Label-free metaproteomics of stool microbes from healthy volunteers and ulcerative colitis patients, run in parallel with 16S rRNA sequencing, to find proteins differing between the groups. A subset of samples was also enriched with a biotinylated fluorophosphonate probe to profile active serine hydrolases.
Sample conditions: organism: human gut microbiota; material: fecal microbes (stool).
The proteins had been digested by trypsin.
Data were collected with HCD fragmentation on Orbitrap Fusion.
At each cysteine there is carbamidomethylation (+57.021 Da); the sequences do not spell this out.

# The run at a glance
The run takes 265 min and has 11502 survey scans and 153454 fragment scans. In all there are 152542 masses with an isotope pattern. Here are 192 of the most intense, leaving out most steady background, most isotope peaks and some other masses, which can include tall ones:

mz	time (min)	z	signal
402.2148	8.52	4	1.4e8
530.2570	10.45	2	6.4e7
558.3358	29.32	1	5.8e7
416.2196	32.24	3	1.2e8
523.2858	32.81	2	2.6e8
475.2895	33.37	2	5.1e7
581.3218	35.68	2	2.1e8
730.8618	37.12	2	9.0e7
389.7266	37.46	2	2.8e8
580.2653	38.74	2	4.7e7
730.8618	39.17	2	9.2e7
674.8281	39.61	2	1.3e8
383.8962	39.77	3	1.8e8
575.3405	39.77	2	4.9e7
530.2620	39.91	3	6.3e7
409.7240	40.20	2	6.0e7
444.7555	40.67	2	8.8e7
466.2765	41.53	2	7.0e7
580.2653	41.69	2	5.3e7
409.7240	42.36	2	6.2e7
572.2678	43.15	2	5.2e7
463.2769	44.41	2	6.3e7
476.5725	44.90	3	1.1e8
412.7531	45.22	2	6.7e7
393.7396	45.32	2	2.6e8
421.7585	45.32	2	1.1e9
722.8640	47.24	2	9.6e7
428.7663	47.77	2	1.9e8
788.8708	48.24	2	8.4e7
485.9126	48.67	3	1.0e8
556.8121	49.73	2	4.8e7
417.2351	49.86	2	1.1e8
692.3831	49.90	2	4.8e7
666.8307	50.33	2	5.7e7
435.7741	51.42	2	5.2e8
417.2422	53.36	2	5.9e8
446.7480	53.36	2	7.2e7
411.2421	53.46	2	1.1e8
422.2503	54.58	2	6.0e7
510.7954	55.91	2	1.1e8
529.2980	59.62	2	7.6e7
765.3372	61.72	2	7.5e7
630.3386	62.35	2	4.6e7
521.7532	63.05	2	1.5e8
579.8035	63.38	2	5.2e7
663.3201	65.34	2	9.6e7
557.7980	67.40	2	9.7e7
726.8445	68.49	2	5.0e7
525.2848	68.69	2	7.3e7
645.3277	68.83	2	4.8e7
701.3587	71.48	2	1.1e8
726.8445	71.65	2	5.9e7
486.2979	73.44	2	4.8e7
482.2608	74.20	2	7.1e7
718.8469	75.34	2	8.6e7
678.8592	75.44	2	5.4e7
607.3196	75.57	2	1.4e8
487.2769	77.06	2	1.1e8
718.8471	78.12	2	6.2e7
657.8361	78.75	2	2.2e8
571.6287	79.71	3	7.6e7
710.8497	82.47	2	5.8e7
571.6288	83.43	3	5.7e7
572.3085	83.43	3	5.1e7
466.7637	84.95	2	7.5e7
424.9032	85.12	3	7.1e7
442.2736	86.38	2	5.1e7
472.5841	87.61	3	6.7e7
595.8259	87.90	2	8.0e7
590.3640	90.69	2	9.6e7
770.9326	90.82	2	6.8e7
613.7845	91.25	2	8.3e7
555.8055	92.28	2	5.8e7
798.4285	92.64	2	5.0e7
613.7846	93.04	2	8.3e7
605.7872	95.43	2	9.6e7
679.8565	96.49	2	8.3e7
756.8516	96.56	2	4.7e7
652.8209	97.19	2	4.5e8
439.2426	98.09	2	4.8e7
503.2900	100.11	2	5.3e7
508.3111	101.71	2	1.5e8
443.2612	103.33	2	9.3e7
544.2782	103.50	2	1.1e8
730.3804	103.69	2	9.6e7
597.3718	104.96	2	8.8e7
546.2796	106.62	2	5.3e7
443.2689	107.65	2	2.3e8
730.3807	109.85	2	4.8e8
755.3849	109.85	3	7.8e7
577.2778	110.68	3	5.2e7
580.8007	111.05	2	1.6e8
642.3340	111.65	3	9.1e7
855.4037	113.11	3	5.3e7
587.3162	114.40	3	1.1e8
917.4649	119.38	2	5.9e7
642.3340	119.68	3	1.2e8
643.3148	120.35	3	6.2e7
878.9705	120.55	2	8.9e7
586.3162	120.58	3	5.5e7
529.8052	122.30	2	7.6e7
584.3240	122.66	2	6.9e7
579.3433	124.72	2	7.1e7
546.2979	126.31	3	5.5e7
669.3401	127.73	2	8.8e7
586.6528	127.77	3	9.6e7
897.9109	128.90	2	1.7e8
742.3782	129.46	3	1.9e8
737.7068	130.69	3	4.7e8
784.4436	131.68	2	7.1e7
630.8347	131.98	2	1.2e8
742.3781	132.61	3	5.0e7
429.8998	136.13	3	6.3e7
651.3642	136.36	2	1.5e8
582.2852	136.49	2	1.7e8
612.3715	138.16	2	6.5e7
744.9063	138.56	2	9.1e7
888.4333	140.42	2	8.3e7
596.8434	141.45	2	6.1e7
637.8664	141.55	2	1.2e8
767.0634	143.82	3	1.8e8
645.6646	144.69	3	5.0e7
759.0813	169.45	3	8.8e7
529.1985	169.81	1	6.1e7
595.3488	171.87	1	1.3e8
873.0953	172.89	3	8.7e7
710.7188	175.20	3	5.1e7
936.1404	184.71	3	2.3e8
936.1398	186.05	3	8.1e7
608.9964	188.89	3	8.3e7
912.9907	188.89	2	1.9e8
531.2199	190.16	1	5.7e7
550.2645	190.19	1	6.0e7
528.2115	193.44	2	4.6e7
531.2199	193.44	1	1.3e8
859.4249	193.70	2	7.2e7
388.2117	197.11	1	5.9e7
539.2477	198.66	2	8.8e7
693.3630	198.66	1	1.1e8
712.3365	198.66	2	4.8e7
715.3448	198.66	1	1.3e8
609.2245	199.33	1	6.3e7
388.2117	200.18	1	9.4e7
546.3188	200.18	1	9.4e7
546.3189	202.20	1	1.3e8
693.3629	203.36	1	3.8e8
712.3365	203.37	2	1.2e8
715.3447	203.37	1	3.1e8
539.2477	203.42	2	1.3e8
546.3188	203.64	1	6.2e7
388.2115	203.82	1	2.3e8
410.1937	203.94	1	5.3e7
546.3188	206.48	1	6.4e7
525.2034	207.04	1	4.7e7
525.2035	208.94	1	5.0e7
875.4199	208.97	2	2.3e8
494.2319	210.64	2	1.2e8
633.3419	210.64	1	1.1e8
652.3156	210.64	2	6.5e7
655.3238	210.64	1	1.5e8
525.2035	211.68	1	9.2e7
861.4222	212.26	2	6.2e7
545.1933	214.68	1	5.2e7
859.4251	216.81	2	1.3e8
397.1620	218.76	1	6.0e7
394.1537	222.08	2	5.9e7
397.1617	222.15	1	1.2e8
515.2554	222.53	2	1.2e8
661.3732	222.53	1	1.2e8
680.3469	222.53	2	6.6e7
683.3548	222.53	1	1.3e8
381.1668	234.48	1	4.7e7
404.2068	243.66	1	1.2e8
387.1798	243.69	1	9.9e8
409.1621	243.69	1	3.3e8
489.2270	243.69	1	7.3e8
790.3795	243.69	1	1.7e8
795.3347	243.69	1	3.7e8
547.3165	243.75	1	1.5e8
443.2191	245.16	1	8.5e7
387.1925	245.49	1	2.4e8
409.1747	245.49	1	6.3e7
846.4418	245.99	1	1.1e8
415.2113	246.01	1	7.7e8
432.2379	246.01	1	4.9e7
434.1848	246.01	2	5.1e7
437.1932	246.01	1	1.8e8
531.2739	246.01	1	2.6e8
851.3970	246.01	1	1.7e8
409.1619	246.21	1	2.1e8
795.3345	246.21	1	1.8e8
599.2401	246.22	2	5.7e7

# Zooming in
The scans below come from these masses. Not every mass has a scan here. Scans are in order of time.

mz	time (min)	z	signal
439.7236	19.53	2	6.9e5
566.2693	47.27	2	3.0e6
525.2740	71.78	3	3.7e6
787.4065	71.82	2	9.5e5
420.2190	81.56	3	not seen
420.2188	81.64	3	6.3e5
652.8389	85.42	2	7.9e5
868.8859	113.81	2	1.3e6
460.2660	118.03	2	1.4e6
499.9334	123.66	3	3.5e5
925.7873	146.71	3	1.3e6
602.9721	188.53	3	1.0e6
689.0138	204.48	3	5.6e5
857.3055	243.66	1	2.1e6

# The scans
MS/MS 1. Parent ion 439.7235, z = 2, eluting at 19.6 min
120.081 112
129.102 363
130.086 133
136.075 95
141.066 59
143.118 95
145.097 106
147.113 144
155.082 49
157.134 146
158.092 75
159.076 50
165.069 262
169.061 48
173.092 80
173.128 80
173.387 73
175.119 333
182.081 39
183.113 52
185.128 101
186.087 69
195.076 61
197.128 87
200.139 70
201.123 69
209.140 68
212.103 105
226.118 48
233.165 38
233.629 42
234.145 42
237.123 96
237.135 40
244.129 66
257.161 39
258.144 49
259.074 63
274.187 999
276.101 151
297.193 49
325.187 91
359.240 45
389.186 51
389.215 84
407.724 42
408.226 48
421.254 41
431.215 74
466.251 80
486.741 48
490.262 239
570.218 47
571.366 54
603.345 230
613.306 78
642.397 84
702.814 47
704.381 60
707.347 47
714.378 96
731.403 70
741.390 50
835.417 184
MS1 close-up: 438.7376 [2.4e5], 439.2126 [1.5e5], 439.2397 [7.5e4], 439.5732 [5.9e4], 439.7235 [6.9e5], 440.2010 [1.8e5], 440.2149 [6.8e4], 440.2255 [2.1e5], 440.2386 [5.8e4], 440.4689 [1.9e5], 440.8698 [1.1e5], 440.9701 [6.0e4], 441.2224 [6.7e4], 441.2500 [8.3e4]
Marked peaks:
  158.092 y1-NH3
  175.119 y1
  212.103 b2-CH4SO
  237.123 y4-NH3++
  257.161 y2-NH3
  259.074 b2-NH3
  274.187 y2
  276.101 b2
  325.187 b3-CH4SO
  389.186 b3
  389.215 y3
  407.724 p-CH4SO++
  431.215 p-NH3++
  490.262 y4
  603.345 y5
  714.378 y6-NH3
  731.403 y6
Suggested sequence: M[Oxidation]QITDVR
Probability: 99%

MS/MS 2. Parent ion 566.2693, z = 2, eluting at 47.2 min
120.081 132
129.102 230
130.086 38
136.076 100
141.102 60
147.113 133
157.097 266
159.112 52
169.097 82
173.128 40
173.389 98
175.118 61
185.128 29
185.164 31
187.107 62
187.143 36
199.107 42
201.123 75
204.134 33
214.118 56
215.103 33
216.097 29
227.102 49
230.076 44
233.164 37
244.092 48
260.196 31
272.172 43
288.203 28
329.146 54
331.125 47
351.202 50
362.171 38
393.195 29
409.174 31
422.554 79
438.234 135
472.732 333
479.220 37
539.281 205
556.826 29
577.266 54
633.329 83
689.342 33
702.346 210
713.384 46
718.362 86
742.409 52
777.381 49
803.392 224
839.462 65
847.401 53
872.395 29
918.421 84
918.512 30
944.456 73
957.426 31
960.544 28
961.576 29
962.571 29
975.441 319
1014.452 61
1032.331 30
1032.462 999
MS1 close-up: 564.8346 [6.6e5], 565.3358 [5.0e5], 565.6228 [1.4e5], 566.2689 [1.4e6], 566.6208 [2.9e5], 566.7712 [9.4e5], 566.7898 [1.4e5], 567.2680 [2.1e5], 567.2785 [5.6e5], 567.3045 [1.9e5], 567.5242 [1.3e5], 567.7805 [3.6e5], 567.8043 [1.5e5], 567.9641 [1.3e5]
Marked peaks:
  120.081 imm. F
  129.102 a2
  130.086 y1-NH3
  136.076 imm. Y
  147.113 y1
  157.097 b2
  214.118 b3
  230.076 int GGD
  329.146 b4
  331.125 int GGDT
  351.202 y3
  393.195 y7-H2O++
  409.174 int YTSG
  438.234 y4
  479.220 y9-H2O++
  539.281 y5
  702.346 y6
  803.392 y7
  918.421 y8
  957.426 y9-H2O
  975.441 y9
  1014.452 y10-H2O
  1032.462 y10
Suggested sequence: VGGDTYTSGFK
Probability: 99%

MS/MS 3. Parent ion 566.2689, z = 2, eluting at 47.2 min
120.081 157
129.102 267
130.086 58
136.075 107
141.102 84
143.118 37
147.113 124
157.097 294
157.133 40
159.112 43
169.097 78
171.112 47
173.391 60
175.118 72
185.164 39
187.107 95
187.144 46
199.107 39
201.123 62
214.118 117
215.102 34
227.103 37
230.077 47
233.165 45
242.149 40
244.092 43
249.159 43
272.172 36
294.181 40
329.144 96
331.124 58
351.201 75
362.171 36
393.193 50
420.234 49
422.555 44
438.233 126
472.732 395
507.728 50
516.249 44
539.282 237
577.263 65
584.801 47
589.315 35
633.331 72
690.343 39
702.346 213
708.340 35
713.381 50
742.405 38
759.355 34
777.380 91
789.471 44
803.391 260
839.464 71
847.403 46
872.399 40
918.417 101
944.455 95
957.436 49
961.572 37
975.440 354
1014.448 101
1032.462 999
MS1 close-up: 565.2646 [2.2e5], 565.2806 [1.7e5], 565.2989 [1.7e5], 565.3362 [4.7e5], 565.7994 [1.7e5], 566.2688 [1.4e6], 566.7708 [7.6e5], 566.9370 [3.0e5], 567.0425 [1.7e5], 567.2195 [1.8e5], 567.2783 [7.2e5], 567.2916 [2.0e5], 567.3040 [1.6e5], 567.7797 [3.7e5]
The same precursor as scan 2 and at about the same time. Recurring here: that scan's y3, y4, y5, y6, y7, y8, y9 and y10.
Marked peaks:
  120.081 imm. F
  129.102 a2
  130.086 y1-NH3
  136.075 imm. Y
  147.113 y1
  157.097 b2
  214.118 b3
  230.077 int GGD
  294.181 y2
  329.144 b4
  331.124 int GGDT
  351.201 y3
  393.193 y7-H2O++
  438.233 y4
  507.728 y10-H2O++
  539.282 y5
  702.346 y6
  803.391 y7
  918.417 y8
  957.436 y9-H2O
  975.440 y9
  1014.448 y10-H2O
  1032.462 y10
Suggested sequence: VGGDTYTSGFK
Probability: 99%

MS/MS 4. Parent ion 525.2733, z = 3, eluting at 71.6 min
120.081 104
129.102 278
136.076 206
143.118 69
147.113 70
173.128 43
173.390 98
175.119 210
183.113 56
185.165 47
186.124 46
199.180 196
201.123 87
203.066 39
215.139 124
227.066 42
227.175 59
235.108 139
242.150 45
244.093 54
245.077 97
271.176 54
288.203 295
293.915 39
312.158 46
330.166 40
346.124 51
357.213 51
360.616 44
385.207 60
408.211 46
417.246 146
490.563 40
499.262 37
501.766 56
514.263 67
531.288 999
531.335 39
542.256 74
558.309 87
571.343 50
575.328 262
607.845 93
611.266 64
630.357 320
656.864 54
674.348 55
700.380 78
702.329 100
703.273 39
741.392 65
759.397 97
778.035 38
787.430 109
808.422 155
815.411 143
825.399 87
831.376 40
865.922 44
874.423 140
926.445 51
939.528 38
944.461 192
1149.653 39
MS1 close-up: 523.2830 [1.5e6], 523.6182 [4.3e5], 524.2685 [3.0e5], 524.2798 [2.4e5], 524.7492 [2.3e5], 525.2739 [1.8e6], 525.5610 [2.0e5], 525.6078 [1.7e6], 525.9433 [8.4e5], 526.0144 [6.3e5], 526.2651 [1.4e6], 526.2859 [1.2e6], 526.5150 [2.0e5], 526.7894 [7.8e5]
Marked peaks:
  173.128 int LS-CO
  175.119 y1
  183.113 int LS-H2O
  201.123 int LS
  244.093 int NE
  271.176 y2-NH3
  288.203 y2
  312.158 int D[Methyl]LS-H2O
  330.166 int D[Methyl]LS
  346.124 int SEE
  357.213 b3
  408.211 b7++
  417.246 y3
  514.263 y4-NH3
  531.288 y4
  630.357 y5
  741.392 y6-H2O
  759.397 y6
  815.411 b7
  926.445 b8-H2O
  944.461 b8
Suggested sequence: VKD[Methyl]LSEEEVNEIR
Probability: 70%
Other candidates: VK[Methyl]DLSEEEVNEIR, probability 10%; something unlisted, probability 20%
Localization is not certain.

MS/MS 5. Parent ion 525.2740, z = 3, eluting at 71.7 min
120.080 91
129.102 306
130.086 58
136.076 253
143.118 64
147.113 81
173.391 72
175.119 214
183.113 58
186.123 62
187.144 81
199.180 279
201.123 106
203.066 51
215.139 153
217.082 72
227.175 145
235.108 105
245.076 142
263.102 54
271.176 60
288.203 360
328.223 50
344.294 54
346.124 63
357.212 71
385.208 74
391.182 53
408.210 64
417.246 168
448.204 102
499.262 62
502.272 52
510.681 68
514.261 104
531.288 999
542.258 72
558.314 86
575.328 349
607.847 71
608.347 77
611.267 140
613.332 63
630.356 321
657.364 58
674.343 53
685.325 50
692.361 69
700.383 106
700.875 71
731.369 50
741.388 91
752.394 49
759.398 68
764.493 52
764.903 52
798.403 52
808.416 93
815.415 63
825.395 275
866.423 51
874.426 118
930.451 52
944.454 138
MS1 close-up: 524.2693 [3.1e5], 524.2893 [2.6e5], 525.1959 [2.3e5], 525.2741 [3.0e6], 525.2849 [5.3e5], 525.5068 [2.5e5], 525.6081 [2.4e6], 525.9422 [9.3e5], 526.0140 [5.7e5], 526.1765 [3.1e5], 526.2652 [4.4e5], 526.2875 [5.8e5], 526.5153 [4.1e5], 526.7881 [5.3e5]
Marked peaks:
  175.119 y1
  271.176 y2-NH3
  288.203 y2
  346.124 int SEE
  357.212 b3
  408.210 b7++
  417.246 y3
  514.261 y4-NH3
  531.288 y4
  613.332 y5-NH3
  630.356 y5
  741.388 y6-H2O
  759.398 y6
  815.415 b7
  944.454 b8
Suggested sequence: VKD[Methyl]LSEEEVNEIR
Probability: 65%
Other candidates: VK[Methyl]DLSEEEVNEIR, probability 10%; VKDLSE[Methyl]EEVNEIR, probability 5%; VKDLSEE[Methyl]EVNEIR, probability 5%
Localization is not certain.

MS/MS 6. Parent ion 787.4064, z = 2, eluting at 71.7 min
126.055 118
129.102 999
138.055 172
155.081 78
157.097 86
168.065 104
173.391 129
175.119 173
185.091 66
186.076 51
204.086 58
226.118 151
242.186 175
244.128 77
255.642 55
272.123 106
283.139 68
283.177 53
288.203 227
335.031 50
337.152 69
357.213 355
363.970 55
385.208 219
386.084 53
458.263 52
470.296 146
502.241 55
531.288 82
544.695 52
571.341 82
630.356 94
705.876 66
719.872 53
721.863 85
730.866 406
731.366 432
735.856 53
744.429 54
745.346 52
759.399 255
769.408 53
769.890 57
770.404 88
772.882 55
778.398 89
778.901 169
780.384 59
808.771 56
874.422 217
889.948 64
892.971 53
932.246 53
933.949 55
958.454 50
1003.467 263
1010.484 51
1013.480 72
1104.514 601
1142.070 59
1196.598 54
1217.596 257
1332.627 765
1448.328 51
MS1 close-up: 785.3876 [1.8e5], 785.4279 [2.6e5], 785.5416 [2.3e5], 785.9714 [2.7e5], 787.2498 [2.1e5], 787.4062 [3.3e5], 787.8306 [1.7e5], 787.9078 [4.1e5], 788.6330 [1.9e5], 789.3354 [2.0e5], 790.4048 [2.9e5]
Marked peaks:
  175.119 y1
  242.186 b2
  288.203 y2
  357.213 b3
  458.263 int K[Methyl]DLS
  470.296 b4
  531.288 y4
  630.356 y5
  759.399 y6
  778.398 p-H2O++
  1104.514 y9
  1217.596 y10
  1332.627 y11
Suggested sequence: VK[Methyl]DLSEEEVNEIR
Probability: 65%
Other candidates: something unlisted, probability 35%

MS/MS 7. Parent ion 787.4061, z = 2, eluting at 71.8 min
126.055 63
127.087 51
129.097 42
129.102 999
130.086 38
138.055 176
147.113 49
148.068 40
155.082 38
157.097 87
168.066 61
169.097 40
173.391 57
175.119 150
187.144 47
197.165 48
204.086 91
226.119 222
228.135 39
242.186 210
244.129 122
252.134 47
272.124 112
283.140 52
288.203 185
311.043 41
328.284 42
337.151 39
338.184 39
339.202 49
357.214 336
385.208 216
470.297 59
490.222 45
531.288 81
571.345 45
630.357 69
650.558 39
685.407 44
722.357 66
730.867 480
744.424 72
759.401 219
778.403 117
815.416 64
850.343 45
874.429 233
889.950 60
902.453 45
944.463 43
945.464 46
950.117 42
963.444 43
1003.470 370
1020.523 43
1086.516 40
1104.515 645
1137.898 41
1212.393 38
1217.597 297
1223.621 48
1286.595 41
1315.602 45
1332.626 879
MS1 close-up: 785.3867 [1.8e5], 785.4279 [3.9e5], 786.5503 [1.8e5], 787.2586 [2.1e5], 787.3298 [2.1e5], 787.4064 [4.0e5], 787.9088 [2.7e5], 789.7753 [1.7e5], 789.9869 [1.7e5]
Marked peaks:
  175.119 y1
  242.186 b2
  288.203 y2
  339.202 b3-H2O
  357.214 b3
  470.297 b4
  531.288 y4
  630.357 y5
  759.401 y6
  778.403 p-H2O++
  815.416 b7
  944.463 b8
  945.464 b8 M+1
  1104.515 y9
  1217.597 y10
  1315.602 y11-NH3
  1332.626 y11
Suggested sequence: VK[Methyl]DLSEEEVNEIR
Probability: 65%
Other candidates: something unlisted, probability 35%

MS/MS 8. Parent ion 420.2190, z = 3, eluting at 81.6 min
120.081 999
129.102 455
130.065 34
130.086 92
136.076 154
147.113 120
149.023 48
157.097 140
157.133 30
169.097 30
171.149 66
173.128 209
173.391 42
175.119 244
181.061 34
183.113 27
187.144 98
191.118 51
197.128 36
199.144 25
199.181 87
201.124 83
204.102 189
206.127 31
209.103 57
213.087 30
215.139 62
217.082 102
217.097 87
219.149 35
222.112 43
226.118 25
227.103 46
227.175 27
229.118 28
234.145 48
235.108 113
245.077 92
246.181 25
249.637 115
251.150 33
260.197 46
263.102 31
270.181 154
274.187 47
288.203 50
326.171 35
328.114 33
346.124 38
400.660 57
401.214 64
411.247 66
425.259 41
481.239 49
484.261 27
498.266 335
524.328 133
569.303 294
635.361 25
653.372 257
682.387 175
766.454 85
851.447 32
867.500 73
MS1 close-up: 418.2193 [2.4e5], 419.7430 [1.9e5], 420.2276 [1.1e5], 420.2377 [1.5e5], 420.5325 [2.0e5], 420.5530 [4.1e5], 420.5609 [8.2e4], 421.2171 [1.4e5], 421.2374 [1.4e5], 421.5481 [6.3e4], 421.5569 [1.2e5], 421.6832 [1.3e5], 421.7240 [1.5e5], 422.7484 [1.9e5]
Marked peaks:
  120.081 imm. F
  175.119 y1
  206.127 y3++
  235.108 a2
  263.102 b2
  274.187 y2
  328.114 int DET-H2O
  346.124 int DET
  411.247 y3
  524.328 y4
  635.361 y5-H2O
  653.372 y5
  766.454 y6
  867.500 y7
Suggested sequence: FDETIELHVR
Probability: 99%

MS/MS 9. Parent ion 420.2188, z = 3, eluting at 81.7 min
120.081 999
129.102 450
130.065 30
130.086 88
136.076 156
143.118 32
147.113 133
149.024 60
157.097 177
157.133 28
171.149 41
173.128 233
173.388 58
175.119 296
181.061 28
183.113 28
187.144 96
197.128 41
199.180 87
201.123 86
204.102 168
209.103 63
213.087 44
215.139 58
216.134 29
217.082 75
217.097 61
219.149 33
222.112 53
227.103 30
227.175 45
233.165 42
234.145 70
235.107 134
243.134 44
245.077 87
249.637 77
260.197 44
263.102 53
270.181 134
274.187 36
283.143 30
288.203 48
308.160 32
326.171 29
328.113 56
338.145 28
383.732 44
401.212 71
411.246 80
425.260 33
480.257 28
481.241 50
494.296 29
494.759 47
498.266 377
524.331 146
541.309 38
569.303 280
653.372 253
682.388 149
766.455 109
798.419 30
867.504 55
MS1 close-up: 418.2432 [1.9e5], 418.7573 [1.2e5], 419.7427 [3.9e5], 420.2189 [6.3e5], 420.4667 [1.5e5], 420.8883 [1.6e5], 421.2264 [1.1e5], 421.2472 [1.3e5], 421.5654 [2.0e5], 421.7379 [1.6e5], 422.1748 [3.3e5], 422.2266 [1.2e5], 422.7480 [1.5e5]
The same precursor as scan 8 and at about the same time. Recurring here: that scan's b2, y1, y2, y3, y4, y5, y6 and y7.
Marked peaks:
  120.081 imm. F
  175.119 y1
  235.107 a2
  263.102 b2
  274.187 y2
  383.732 y6++
  411.246 y3
  524.331 y4
  653.372 y5
  766.455 y6
  867.504 y7
Suggested sequence: FDETIELHVR
Probability: 99%

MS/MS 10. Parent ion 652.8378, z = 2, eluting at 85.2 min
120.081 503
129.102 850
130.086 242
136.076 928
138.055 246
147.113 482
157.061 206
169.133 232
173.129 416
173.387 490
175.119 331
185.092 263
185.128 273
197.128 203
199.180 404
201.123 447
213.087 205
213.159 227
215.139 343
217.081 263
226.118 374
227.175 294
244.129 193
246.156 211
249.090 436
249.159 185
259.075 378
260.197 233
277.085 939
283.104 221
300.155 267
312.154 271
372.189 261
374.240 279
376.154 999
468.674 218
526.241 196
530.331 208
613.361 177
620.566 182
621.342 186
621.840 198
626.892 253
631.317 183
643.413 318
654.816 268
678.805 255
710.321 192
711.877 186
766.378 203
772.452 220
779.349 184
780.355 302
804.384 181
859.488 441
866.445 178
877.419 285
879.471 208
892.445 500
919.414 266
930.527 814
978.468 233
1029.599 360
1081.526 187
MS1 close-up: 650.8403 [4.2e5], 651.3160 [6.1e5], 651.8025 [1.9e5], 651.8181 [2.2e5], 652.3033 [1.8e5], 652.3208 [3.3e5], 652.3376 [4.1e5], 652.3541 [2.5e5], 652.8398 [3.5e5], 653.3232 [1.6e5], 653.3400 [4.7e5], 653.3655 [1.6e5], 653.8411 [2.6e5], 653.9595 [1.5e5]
Marked peaks: nothing assigned
Suggested sequence: not identified

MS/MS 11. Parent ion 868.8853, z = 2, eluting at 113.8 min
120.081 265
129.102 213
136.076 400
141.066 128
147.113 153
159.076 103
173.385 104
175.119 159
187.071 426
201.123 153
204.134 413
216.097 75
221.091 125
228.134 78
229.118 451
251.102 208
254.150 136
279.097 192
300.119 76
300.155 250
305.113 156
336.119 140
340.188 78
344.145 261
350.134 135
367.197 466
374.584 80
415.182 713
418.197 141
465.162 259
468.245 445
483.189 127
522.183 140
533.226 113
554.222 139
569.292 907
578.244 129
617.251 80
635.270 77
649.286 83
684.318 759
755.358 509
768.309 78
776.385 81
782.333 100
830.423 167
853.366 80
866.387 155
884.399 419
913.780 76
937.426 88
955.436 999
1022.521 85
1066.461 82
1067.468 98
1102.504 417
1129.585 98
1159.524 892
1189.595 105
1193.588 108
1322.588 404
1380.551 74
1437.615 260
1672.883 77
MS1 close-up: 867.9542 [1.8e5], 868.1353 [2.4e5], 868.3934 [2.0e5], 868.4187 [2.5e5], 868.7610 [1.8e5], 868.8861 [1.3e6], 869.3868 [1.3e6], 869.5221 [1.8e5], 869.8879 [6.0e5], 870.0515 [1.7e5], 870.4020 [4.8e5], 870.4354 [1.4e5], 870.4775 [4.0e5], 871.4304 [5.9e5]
Marked peaks:
  120.081 imm. F
  129.102 y1-H2O
  136.076 imm. Y
  147.113 y1
  159.076 a2
  187.071 b2
  201.123 int DI-CO
  204.134 y2
  221.091 int YG
  229.118 int DI
  251.102 int DY-CO
  279.097 int DY
  300.155 b3
  336.119 int DYG
  344.145 int DID
  367.197 y3
  415.182 b4
  468.245 y4
  483.189 int DYGF
  569.292 y5
  578.244 b5
  617.251 b6-H2O
  635.270 b6
  684.318 y6
  755.358 y7
  782.333 b7
  853.366 b8
  866.387 y8-H2O
  884.399 y8
  937.426 y9-H2O
  955.436 y9
  1102.504 y10
  1159.524 y11
  1322.588 y12
  1437.615 y13
Suggested sequence: ADIDYGFAEADTTYGK
Probability: 99%

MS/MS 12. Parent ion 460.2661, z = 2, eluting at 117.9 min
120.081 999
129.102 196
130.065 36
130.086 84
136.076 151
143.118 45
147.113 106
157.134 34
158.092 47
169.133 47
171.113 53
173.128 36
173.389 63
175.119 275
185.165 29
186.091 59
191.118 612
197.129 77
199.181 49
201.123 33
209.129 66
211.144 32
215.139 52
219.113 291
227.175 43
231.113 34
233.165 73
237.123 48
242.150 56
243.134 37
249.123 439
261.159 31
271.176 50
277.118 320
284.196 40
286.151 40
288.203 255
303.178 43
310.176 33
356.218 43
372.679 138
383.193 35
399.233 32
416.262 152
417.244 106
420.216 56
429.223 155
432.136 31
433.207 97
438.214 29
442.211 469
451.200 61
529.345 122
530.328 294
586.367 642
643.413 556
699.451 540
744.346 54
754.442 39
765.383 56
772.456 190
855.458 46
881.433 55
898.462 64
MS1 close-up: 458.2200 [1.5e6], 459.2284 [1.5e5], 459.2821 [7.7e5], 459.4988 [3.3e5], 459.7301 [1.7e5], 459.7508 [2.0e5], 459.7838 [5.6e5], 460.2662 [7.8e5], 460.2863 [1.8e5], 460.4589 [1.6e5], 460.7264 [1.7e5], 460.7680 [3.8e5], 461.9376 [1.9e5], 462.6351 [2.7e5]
Marked peaks:
  120.081 imm. F
  158.092 y1-NH3
  175.119 y1
  249.123 a2
  271.176 y2-NH3
  277.118 b2
  288.203 y2
  356.218 int EIL
  399.233 y3-H2O
  417.244 y3
  530.328 y4
  643.413 y5
  754.442 y6-H2O
  772.456 y6
Suggested sequence: FEILEIR
Probability: 99%

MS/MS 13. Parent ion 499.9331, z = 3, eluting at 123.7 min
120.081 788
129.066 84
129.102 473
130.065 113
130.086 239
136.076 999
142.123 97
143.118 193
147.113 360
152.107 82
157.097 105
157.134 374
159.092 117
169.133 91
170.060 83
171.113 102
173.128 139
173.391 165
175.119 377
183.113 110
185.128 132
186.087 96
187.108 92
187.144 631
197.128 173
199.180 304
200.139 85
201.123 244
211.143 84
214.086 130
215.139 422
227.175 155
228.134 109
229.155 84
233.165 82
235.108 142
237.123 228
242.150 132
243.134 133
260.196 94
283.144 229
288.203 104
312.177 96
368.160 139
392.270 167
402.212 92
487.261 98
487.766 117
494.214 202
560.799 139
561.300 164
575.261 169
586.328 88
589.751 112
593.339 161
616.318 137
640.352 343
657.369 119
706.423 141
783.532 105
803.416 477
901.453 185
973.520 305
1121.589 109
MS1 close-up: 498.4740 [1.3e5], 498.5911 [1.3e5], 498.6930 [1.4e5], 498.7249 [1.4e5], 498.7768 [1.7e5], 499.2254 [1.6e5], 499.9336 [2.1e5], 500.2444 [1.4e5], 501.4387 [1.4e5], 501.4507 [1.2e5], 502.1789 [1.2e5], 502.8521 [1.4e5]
Marked peaks:
  120.081 imm. F
  136.076 imm. Y
  175.119 y1
  187.144 a2
  197.128 b2-H2O
  215.139 b2
  312.177 y2
  368.160 int YFG
  402.212 y6++
  487.261 y8++
  487.766 y8++ M+1
  560.799 y9++
  561.300 y9++ M+1
  640.352 y5
  803.416 y6
  973.520 y8
Suggested sequence: LTYFGLYSLQHR
Probability: 99%

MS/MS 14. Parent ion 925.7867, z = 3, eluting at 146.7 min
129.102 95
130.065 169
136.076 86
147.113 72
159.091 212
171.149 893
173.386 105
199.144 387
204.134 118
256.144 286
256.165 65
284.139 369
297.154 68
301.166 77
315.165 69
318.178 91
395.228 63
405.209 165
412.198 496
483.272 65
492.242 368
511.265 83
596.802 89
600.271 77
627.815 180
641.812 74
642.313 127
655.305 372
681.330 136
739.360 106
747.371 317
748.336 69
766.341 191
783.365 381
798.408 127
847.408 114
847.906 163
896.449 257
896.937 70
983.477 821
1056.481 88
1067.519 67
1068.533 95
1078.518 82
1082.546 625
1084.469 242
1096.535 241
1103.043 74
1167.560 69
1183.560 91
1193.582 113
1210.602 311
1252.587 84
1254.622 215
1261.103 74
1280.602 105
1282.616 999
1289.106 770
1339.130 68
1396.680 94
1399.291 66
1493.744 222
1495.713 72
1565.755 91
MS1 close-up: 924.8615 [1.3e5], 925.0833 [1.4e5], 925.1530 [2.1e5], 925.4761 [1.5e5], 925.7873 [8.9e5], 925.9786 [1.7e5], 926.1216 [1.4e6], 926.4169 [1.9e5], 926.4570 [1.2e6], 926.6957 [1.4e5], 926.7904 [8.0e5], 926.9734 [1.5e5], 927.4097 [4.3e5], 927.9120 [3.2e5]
Marked peaks:
  129.102 y1-H2O
  136.076 imm. Y
  147.113 y1
  159.091 imm. W
  171.149 a2
  199.144 b2
  204.134 y2
  256.144 int WP-CO
  256.165 b3
  284.139 int WP
  297.154 int QVS-H2O
  315.165 int QVS
  318.178 y3
  405.209 y4
  412.198 int PWQ
  492.242 y5
  511.265 int PWQV
  596.802 y11-H2O++
  641.812 b12++
  642.313 b7
  655.305 y6
  681.330 b13-H2O++
  747.371 y13++
  766.341 y7-NH3
  783.365 y7
  798.408 b8
  847.408 b15++
  847.906 b15++ M+1
  896.449 y8
  896.937 b16++
  983.477 y9
  1067.519 y18++
  1078.518 b11-H2O
  1082.546 y10
  1096.535 b11
  1103.043 y19++
  1167.560 y20++
  1193.582 y11-NH3
  1210.602 y11
  1254.622 a12
  1280.602 y23-NH3++
  1282.616 b12
  1289.106 y23++
  1396.680 y12
  1493.744 y13
  1565.755 b14
Suggested sequence: VVGGEEARPNSWPWQVSLQYSSNGK
Probability: 99%

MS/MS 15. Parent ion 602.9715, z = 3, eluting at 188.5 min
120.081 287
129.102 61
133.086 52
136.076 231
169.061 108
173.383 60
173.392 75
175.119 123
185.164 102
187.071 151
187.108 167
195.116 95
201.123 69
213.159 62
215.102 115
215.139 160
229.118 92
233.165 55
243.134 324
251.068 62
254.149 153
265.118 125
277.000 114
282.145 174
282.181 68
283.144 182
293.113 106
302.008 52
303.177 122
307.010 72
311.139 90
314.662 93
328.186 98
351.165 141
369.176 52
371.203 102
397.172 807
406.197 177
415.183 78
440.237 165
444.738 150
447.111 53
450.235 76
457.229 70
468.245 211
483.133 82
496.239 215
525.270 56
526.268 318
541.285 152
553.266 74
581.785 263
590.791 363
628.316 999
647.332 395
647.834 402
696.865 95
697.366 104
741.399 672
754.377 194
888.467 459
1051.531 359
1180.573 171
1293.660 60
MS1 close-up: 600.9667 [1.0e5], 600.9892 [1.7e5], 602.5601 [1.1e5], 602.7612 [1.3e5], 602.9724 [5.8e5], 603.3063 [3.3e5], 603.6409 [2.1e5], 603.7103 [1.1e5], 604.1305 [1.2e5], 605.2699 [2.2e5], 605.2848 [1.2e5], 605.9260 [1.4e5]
Marked peaks:
  120.081 imm. F
  136.076 imm. Y
  169.061 b2-H2O
  175.119 y1
  185.164 int VL-CO
  187.071 b2
  187.108 int DV-CO
  201.123 int IS
  213.159 int VL
  215.102 int DV
  215.139 int LE-CO
  229.118 int LD
  243.134 int LE
  265.118 int EY-CO
  282.145 b3-H2O
  283.144 int YF-CO
  293.113 int EY
  303.177 y3
  311.139 int YF
  314.662 y6++
  328.186 int LDV
  371.203 y7++
  397.172 b4-H2O
  406.197 int LEY
  415.183 b4
  440.237 y4
  444.738 y8++
  457.229 int DVLE
  496.239 b5-H2O
  526.268 y9++
  541.285 y5
  553.266 int LEYF
  581.785 y10-H2O++
  590.791 y10++
  628.316 y6
  647.332 y11++
  647.834 y11++ M+1
  696.865 y12++
  697.366 y12++ M+1
  741.399 y7
  754.377 y13++
  888.467 y8
  1051.531 y9
  1180.573 y10
  1293.660 y11
Suggested sequence: EGLDVLEYFISTHGAR
Probability: 50%
Other candidates: EGLDVIEYFLSTHGAR, probability 50%
The sequence fits with Ile and with Leu.

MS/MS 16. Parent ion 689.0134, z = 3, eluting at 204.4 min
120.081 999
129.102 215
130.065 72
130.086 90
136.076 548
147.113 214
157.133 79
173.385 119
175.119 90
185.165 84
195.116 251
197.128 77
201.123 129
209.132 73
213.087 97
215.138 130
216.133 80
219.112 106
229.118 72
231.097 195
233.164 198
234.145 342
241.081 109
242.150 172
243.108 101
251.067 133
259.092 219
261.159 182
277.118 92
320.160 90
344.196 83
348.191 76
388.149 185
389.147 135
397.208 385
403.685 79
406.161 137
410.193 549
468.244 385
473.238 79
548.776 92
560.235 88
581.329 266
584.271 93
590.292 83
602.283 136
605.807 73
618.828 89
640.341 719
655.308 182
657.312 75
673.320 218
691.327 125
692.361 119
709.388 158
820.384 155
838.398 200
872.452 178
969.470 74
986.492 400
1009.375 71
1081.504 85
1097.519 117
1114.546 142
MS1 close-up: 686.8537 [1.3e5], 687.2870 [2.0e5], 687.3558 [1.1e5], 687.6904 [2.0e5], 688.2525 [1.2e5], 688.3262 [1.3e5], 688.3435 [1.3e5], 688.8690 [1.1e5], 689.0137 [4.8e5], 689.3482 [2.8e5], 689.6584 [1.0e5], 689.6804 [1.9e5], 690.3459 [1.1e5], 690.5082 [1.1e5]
Marked peaks:
  120.081 imm. F
  129.102 y1-H2O
  130.086 y1-NH3
  136.076 imm. Y
  147.113 y1
  197.128 int LT-H2O
  215.138 int LT
  216.133 y2-H2O
  219.112 int AF
  231.097 a2
  233.164 int FL-CO
  234.145 y2
  241.081 b2-H2O
  242.150 int LQ
  243.108 int QN
  259.092 b2
  261.159 int FL
  277.118 int EF
  320.160 int TAF
  348.191 int LAY
  388.149 b3-H2O
  397.208 y3
  406.161 b3
  468.244 y4
  548.776 y9-H2O++
  581.329 y5
  602.283 b5-H2O
  605.807 y10-NH3++
  673.320 b6-H2O
  691.327 b6
  692.361 y6-NH3
  709.388 y6
  820.384 b7-H2O
  838.398 b7
  872.452 y7
  969.470 y8-NH3
  986.492 y8
  1097.519 y9-NH3
  1114.546 y9
Suggested sequence: EEFLTAFLQNYQLAYSK
Probability: 99%

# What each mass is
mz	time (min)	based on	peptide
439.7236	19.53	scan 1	M[Oxidation]QITDVR
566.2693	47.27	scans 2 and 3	VGGDTYTSGFK
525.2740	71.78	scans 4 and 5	VKD[Methyl]LSEEEVNEIR (uncertain)
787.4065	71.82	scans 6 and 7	VK[Methyl]DLSEEEVNEIR (uncertain)
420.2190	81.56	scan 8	FDETIELHVR
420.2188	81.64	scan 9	FDETIELHVR
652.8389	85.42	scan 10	unassigned
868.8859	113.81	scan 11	ADIDYGFAEADTTYGK
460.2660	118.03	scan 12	FEILEIR
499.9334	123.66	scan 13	LTYFGLYSLQHR
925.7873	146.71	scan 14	VVGGEEARPNSWPWQVSLQYSSNGK
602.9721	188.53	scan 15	EGLDVLEYFISTHGAR (I or L uncertain)
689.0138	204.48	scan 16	EEFLTAFLQNYQLAYSK
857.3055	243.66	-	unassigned